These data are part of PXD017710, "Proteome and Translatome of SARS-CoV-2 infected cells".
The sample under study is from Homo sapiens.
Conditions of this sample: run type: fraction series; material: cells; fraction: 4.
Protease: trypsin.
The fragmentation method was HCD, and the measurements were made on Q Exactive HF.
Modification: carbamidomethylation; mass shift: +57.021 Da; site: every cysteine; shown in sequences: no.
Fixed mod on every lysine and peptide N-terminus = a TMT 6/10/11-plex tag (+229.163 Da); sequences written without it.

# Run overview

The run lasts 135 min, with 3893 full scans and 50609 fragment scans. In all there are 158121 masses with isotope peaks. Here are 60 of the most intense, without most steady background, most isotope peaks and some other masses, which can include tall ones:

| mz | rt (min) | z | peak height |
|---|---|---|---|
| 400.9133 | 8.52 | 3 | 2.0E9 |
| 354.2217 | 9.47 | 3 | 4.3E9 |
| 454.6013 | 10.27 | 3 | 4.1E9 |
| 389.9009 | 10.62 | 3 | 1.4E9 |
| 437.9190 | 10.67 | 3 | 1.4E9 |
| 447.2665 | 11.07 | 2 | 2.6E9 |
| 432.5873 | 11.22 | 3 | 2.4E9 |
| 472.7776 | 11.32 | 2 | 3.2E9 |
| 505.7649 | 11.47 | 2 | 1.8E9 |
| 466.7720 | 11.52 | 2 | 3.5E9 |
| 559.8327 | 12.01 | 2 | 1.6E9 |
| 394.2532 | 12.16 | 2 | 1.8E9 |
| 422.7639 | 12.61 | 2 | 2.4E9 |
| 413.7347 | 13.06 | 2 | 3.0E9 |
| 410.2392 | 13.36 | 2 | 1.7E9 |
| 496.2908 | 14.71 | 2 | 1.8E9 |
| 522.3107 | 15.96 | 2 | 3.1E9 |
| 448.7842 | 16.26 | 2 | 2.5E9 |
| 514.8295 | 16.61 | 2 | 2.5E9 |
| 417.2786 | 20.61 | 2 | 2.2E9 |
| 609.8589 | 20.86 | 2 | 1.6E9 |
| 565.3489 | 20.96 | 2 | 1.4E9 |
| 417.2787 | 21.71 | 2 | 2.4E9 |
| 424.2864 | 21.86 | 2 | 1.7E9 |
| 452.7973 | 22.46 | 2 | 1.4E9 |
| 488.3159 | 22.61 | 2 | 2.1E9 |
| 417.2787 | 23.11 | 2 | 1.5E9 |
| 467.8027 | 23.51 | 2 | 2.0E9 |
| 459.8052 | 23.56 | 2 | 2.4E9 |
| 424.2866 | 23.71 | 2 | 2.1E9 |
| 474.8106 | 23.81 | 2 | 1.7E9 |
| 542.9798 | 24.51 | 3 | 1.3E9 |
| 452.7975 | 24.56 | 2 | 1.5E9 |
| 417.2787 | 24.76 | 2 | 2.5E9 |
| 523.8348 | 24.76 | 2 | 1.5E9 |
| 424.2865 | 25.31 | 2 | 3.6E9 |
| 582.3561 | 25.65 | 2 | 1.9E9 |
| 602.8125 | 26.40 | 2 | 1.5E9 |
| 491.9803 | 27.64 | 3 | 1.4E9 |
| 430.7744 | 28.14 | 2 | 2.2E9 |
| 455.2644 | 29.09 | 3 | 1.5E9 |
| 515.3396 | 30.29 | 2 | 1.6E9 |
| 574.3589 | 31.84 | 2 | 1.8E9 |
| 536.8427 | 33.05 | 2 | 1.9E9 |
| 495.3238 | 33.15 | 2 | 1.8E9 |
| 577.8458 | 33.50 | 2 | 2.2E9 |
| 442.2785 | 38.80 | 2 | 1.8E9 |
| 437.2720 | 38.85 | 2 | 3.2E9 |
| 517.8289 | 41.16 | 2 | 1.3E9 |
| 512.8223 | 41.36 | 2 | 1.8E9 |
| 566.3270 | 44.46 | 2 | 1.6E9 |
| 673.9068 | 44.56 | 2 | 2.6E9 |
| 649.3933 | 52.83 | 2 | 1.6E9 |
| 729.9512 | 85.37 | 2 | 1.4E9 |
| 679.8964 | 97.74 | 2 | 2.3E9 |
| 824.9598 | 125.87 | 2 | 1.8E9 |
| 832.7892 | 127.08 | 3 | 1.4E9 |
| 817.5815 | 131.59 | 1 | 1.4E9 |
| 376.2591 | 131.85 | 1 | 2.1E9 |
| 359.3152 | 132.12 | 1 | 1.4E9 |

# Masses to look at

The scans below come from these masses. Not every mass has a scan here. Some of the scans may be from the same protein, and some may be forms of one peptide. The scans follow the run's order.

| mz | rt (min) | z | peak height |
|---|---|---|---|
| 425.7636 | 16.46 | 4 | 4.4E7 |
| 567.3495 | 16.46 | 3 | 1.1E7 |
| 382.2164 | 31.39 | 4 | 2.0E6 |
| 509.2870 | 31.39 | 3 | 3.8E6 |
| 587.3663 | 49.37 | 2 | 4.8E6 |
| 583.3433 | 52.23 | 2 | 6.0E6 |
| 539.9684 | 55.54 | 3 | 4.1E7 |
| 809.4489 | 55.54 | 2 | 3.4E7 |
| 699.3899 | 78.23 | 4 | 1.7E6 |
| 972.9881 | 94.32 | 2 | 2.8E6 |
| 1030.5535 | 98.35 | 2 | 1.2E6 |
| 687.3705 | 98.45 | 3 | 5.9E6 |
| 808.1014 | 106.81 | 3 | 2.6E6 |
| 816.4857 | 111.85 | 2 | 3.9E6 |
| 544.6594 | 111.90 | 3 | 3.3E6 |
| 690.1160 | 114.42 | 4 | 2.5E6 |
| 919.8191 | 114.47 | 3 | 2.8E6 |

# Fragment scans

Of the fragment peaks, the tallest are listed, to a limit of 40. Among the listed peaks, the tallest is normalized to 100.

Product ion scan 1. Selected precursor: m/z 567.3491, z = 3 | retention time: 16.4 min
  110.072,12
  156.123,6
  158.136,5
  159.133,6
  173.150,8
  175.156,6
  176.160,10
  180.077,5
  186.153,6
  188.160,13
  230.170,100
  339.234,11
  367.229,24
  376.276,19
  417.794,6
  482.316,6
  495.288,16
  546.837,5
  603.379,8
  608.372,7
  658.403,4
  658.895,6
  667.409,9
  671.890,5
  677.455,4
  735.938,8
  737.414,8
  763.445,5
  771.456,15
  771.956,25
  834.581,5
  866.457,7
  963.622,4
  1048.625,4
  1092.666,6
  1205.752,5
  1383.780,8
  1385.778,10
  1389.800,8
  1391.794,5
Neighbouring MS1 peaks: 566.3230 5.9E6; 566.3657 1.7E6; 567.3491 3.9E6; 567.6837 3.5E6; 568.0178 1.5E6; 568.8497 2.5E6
Fragment ions: 230.170 [cleaved tag]; 367.229 [b1]; 376.276 [y1]; 495.288 [b2]; 110.072 [imm H]; 339.234 [a1]; 667.409 [y7 2+]; 737.414 [b4]; 603.379 [y6 2+]; 608.372 [b3]; 866.457 [b5]; 658.895 [y7-NH3 2+]; 482.316 [y4 2+]; 1092.666 [y5]; 417.794 [y3 2+]; 1205.752 [y6]; 834.581 [y3]; 546.837 [y5 2+]; 963.622 [y4]; 658.403 [y7-H2O 2+]
ID: HQLEETKK (confident, 99%)

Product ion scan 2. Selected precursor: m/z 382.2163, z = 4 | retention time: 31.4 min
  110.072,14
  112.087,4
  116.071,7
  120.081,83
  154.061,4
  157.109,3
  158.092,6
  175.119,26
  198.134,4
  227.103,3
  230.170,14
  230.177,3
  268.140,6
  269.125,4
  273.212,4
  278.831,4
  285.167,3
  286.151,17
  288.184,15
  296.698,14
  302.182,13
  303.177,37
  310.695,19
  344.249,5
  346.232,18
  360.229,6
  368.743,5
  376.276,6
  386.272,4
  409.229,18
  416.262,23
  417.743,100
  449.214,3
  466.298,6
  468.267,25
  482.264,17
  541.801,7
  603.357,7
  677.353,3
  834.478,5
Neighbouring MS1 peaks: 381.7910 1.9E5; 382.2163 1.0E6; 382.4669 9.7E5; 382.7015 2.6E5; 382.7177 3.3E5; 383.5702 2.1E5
Fragment ions: 417.743 [b5 2+]; 120.081 [imm F]; 303.177 [y2]; 175.119 [y1]; 416.262 [y3]; 310.695 [b3 2+]; 409.229 [b5-NH3 2+]; 482.264 [b6 2+]; 286.151 [y2-NH3]; 230.170 [cleaved tag]; 110.072 [imm H]; 302.182 [b3-NH3 2+]; 603.357 [b3-NH3]; 466.298 [b2-NH3]; 360.229 [b4 2+]; 158.092 [y1-NH3]; 834.478 [b5]; 112.087 [imm R-NH3]; 278.831 [b5 3+]; 386.272 [b1]; 285.167 [y2-H2O]; 449.214 [int(PHVD)]; 157.109 [y1-H2O]
ID: RPHVDEFLQR (confident, 99%)

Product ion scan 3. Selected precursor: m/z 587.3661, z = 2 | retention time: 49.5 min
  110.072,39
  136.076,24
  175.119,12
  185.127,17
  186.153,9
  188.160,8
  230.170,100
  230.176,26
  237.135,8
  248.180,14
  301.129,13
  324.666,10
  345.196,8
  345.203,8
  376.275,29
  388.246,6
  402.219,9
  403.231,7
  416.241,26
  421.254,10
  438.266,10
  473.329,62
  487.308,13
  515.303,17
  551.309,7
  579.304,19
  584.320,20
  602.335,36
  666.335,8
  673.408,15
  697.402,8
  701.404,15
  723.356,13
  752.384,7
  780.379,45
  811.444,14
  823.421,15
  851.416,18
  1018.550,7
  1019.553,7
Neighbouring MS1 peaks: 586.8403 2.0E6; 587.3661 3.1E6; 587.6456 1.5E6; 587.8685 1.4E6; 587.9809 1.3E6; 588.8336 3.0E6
Fragment ions: 230.170 [cleaved tag]; 473.329 [y2]; 602.335 [b4]; 376.275 [y1]; 584.320 [b4-H2O]; 515.303 [b3]; 673.408 [a5]; 701.404 [b5]; 487.308 [a3]; 402.219 [b2]; 345.196 [b1]
ID: DGLSVPK (confident, 99%)

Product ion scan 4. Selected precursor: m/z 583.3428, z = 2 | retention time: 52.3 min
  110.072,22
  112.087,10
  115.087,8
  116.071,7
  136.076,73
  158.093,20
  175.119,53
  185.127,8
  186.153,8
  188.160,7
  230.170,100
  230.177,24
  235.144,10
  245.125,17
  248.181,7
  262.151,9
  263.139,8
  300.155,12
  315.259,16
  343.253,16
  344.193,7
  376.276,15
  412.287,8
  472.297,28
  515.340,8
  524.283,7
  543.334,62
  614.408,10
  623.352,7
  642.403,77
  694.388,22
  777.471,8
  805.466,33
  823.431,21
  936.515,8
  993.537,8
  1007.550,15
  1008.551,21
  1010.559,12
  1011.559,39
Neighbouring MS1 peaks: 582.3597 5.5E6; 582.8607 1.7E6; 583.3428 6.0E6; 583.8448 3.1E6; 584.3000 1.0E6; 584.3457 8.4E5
Fragment ions: 230.170 [cleaved tag]; 642.403 [b4]; 136.076 [imm Y]; 543.334 [b3]; 175.119 [y1]; 805.466 [b5]; 472.297 [b2]; 694.388 [y6]; 823.431 [y7]; 158.093 [y1-NH3]; 245.125 [y2-NH3]; 315.259 [a1]; 343.253 [b1]; 300.155 [int(EAV)]; 235.144 [int(VY-CO)]; 112.087 [imm R-NH3]; 614.408 [a4]; 262.151 [y2]; 777.471 [a5]; 263.139 [int(VY)]; 515.340 [a3]; 344.193 [y3-NH3]; 623.352 [y5]; 524.283 [y4]
ID: IEAVYVSR (confident, 99%)

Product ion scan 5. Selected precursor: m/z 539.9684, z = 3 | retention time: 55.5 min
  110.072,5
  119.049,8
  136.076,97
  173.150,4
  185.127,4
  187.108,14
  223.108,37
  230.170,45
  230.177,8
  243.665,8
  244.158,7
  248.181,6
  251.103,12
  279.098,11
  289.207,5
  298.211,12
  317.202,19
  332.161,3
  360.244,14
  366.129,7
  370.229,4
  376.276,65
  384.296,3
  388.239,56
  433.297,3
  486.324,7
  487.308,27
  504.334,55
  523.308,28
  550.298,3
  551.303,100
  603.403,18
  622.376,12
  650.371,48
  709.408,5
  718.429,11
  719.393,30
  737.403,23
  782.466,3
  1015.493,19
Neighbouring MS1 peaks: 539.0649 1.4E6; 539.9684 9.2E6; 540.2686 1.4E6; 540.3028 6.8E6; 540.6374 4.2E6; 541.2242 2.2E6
Fragment ions: 551.303 [b3]; 136.076 [imm Y]; 376.276 [y1]; 388.239 [b2]; 504.334 [y2]; 650.371 [b4]; 230.170 [cleaved tag]; 223.108 [int(SY-CO)]; 719.393 [b5-H2O]; 523.308 [a3]; 487.308 [y2-NH3]; 737.403 [b5]; 317.202 [b1]; 1015.493 [b7]; 603.403 [y3]; 360.244 [a2]; 187.108 [int(VS)]; 622.376 [a4]; 251.103 [int(SY)]; 279.098 [int(YD)]; 718.429 [y4]; 366.129 [int(SYD)]; 244.158 [y2-NH3 2+]; 486.324 [y2-H2O]; 709.408 [a5]; 289.207 [a1]; 370.229 [b2-H2O]
ID: SAYVSYDVQK (confident, 99%)

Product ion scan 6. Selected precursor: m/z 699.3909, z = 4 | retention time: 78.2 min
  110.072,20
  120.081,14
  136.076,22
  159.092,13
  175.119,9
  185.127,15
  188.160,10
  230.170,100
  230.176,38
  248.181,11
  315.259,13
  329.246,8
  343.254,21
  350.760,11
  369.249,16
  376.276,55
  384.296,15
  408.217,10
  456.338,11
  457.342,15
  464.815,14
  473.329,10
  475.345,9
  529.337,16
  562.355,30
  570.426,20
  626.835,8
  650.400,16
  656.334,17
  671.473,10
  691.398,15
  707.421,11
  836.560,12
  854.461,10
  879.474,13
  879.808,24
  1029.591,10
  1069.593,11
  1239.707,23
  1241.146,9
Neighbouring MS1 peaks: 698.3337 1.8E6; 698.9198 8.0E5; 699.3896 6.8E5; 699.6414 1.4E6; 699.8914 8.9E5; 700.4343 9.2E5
Fragment ions: 230.170 [cleaved tag]; 376.276 [y1]; 562.355 [y2]; 136.076 [imm Y]; 343.254 [b1]; 529.337 [b5 2+]; 650.400 [b7 2+]; 691.398 [y3]; 464.815 [b4 2+]; 315.259 [a1]; 159.092 [imm W]; 350.760 [b2 2+]; 707.421 [b8 2+]; 854.461 [y4]; 626.835 [y7 2+]
ID: IKVEELENERNQYEWK (confident, 99%)

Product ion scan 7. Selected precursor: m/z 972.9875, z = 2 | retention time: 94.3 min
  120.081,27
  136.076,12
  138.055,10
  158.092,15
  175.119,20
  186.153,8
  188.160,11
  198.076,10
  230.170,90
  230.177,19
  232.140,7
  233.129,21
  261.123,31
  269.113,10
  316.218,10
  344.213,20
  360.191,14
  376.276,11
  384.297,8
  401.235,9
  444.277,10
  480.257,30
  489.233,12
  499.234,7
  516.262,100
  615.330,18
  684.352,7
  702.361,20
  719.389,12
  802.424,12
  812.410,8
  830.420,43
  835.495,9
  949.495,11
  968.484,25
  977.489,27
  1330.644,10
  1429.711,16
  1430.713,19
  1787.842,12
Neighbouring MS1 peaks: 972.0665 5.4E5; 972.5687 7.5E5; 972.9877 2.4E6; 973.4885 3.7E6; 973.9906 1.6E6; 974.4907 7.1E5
Fragment ions: 516.262 [b3]; 230.170 [cleaved tag]; 830.420 [b6]; 261.123 [int(PY)]; 480.257 [y4]; 977.489 [b7]; 120.081 [imm F]; 968.484 [y8]; 233.129 [int(PY-CO)]; 344.213 [b1]; 175.119 [y1]; 702.361 [b5]; 1430.713 [y12 isotope]; 615.330 [b4]; 1429.711 [y12]; 158.092 [y1-NH3]; 360.191 [int(PYV)]; 489.233 [int(PYVE)]; 802.424 [a6]; 136.076 [imm Y]; 949.495 [a7]; 316.218 [a1]; 1330.644 [y11]; 401.235 [b2]; 812.410 [b6-H2O]; 232.140 [y2]; 684.352 [b5-H2O]; 499.234 [b3-NH3]
ID: NGDVSQFPYVEFTGR (confident, 99%)

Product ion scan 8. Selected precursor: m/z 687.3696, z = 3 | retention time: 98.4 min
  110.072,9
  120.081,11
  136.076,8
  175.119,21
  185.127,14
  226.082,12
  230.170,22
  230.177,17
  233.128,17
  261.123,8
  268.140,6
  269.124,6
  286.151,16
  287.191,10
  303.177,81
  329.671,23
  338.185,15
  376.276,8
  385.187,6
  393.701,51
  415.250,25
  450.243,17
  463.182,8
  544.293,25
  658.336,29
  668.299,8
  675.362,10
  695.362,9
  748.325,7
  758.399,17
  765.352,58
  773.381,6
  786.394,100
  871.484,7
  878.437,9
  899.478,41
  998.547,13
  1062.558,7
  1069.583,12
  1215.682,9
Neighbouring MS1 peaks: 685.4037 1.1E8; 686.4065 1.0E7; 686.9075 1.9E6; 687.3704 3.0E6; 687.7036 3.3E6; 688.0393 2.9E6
Fragment ions: 786.394 [b5]; 303.177 [y2]; 765.352 [y6]; 899.478 [b6]; 658.336 [b4]; 415.250 [b2]; 544.293 [b3]; 230.170 [cleaved tag]; 175.119 [y1]; 758.399 [a5]; 233.128 [int(PY-CO)]; 286.151 [y2-NH3]; 185.127 [int(AL)]; 998.547 [b7]; 1069.583 [b8]; 287.191 [b1]; 878.437 [y7]; 261.123 [int(PY)]; 136.076 [imm Y]; 463.182 [int(PYSD)]; 668.299 [y5]; 1062.558 [y9]; 871.484 [a6]; 748.325 [y6-NH3]
ID: GQENQLVALIPYSDQR (confident, 99%)

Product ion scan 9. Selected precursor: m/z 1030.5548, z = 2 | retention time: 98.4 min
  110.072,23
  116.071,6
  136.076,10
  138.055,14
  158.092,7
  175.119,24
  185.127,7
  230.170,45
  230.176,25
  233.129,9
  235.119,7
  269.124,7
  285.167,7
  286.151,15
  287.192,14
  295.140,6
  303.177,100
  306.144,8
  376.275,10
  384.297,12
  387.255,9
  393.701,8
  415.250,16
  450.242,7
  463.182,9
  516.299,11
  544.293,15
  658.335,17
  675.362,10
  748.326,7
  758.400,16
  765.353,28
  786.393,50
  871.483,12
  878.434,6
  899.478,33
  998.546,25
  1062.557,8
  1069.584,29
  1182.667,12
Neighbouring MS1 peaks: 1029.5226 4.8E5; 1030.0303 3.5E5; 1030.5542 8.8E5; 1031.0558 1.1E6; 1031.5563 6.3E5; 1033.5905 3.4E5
Same neutral mass as scan 8, at another charge and at about the same time. The peaks in common include scan 8's b6, b7, b8, y1, y2, y6, y7 and y9.
Fragment ions: 303.177 [y2]; 786.393 [b5]; 230.170 [cleaved tag]; 899.478 [b6]; 1069.584 [b8]; 765.353 [y6]; 998.546 [b7]; 175.119 [y1]; 658.335 [b4]; 758.400 [a5]; 415.250 [b2]; 544.293 [b3]; 286.151 [y2-NH3]; 287.192 [b1]; 871.483 [a6]; 1182.667 [b9]; 516.299 [a3]; 136.076 [imm Y]; 387.255 [a2]; 463.182 [int(PYSD)]; 1062.557 [y9]; 748.326 [y6-NH3]; 185.127 [int(AL)]; 158.092 [y1-NH3]; 285.167 [y2-H2O]; 878.434 [y7]
ID: GQENQLVALIPYSDQR (confident, 99%)

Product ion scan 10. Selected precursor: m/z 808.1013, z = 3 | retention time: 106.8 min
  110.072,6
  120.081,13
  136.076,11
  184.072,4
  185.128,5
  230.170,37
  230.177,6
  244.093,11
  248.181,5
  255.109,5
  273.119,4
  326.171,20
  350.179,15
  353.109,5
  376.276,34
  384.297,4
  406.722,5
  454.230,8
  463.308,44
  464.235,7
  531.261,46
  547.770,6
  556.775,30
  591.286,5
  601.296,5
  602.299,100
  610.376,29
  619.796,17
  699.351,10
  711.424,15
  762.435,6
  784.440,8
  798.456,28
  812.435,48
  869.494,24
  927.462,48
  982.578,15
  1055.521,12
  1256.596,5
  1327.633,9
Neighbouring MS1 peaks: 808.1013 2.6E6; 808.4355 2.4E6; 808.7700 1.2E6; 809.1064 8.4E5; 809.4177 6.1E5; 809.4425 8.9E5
Fragment ions: 602.299 [b4]; 812.435 [b6]; 927.462 [b7]; 531.261 [b3]; 463.308 [y2]; 230.170 [cleaved tag]; 376.276 [y1]; 610.376 [y3]; 798.456 [y5]; 869.494 [y6]; 326.171 [int(PLD)]; 982.578 [y7]; 711.424 [y4]; 120.081 [imm F]; 1055.521 [b8]; 244.093 [int(DQ)]; 699.351 [b5]; 1327.633 [b12]; 454.230 [int(PLDQ)]; 784.440 [a6]; 1256.596 [b11]; 185.128 [int(AI)]; 255.109 [int(QGS-H2O)]; 273.119 [int(QGS)]
ID: GEDAPLDQGSGAILASTFSK (confident, 99%)

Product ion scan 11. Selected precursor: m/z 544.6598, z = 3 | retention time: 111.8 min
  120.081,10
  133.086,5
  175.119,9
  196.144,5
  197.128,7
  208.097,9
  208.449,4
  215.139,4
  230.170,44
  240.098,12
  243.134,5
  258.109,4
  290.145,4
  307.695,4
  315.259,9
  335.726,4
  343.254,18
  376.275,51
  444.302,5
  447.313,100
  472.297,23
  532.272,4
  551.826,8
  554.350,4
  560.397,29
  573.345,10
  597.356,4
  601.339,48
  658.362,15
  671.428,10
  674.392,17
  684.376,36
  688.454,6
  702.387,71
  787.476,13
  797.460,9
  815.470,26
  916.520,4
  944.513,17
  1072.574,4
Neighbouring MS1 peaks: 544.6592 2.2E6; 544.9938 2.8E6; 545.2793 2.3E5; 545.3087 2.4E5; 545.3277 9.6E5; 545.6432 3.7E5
Fragment ions: 447.313 [y2]; 702.387 [b4]; 376.275 [y1]; 601.339 [b3]; 230.170 [cleaved tag]; 684.376 [b4-H2O]; 560.397 [y3]; 815.470 [b5]; 472.297 [b2]; 343.254 [b1]; 674.392 [a4]; 944.513 [b6]; 787.476 [a5]; 240.098 [int(EQ-H2O)]; 573.345 [a3]; 671.428 [y4-NH3]; 315.259 [a1]; 797.460 [b5-H2O]; 197.128 [int(TL-H2O)]; 688.454 [y4]; 243.134 [int(LE)]; 444.302 [a2]; 1072.574 [b7]; 215.139 [int(TL)]; 258.109 [int(EQ)]; 916.520 [a6]
ID: LEETLEQLAK (fairly confident, 95%)

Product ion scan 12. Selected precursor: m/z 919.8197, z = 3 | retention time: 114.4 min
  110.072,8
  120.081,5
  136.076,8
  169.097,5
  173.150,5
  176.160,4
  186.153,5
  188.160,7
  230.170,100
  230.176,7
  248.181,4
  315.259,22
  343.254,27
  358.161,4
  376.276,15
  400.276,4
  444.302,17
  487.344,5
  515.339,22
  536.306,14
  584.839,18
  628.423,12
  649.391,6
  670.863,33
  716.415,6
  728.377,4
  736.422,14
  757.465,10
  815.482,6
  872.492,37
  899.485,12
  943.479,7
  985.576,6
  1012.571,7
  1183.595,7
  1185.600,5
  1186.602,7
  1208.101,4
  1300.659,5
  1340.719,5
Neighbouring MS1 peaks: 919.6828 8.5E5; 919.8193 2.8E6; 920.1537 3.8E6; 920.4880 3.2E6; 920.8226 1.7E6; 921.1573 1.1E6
Fragment ions: 230.170 [cleaved tag]; 872.492 [b6]; 670.863 [y9 2+]; 343.254 [b1]; 315.259 [a1]; 515.339 [b3]; 584.839 [y7 2+]; 444.302 [b2]; 376.276 [y1]; 536.306 [y2]; 736.422 [y4]; 628.423 [b4]; 899.485 [y5]; 757.465 [b5]; 136.076 [imm Y]; 943.479 [y14 2+]; 1012.571 [y6]; 649.391 [y3]; 985.576 [b7]; 487.344 [a3]; 1340.719 [y9]; 1208.101 [y19 2+]; 728.377 [y10 2+]; 358.161 [int(LED)]
ID: ITALEDISTEDGDRLYSLCK (confident, 99%)

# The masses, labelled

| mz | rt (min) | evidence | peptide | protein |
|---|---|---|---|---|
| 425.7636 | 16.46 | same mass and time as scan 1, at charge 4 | HQLEETKK | OSBP |
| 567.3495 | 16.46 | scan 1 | HQLEETKK | OSBP |
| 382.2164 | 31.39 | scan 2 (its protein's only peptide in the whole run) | RPHVDEFLQR | CTDSP1 (or a close relative) (rests on one peptide) |
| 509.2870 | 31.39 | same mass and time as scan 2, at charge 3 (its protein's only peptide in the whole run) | RPHVDEFLQR | CTDSP1 (or a close relative) (rests on one peptide) |
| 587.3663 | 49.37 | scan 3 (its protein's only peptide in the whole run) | DGLSVPK | C1orf174 (rests on one peptide) |
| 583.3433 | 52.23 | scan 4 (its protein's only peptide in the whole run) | IEAVYVSR | RBM15 (rests on one peptide) |
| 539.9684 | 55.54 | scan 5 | SAYVSYDVQK | TMEM106B |
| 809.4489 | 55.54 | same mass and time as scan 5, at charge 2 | SAYVSYDVQK | TMEM106B |
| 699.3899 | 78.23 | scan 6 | IKVEELENERNQYEWK | PPFIBP2 |
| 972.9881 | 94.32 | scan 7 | NGDVSQFPYVEFTGR | TMEM106B |
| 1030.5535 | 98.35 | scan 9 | GQENQLVALIPYSDQR | TMEM106B |
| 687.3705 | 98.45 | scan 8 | GQENQLVALIPYSDQR | TMEM106B |
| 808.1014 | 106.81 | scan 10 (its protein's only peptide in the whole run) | GEDAPLDQGSGAILASTFSK | WDR4 (rests on one peptide) |
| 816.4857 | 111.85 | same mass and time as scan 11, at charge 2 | LEETLEQLAK | OSBP (or a close relative) |
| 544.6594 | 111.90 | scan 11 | LEETLEQLAK | OSBP (or a close relative) |
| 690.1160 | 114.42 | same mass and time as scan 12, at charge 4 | ITALEDISTEDGDRLYSLCK | ZW10 |
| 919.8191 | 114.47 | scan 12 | ITALEDISTEDGDRLYSLCK | ZW10 |

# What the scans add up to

- Scans 1 and 11: 2 peptides of Oxysterol-binding protein 1 (OSBP, P22059). These scans cover residues 304-313 and 396-403 of its 807 residues. 1 of the peptides could also come from a close relative.
- Scans 5, 7, 8 and 9: 3 peptides of Transmembrane protein 106B (TMEM106B, Q9NUM4). These scans cover residues 42-56, 73-88 and 130-139 of its 274 residues.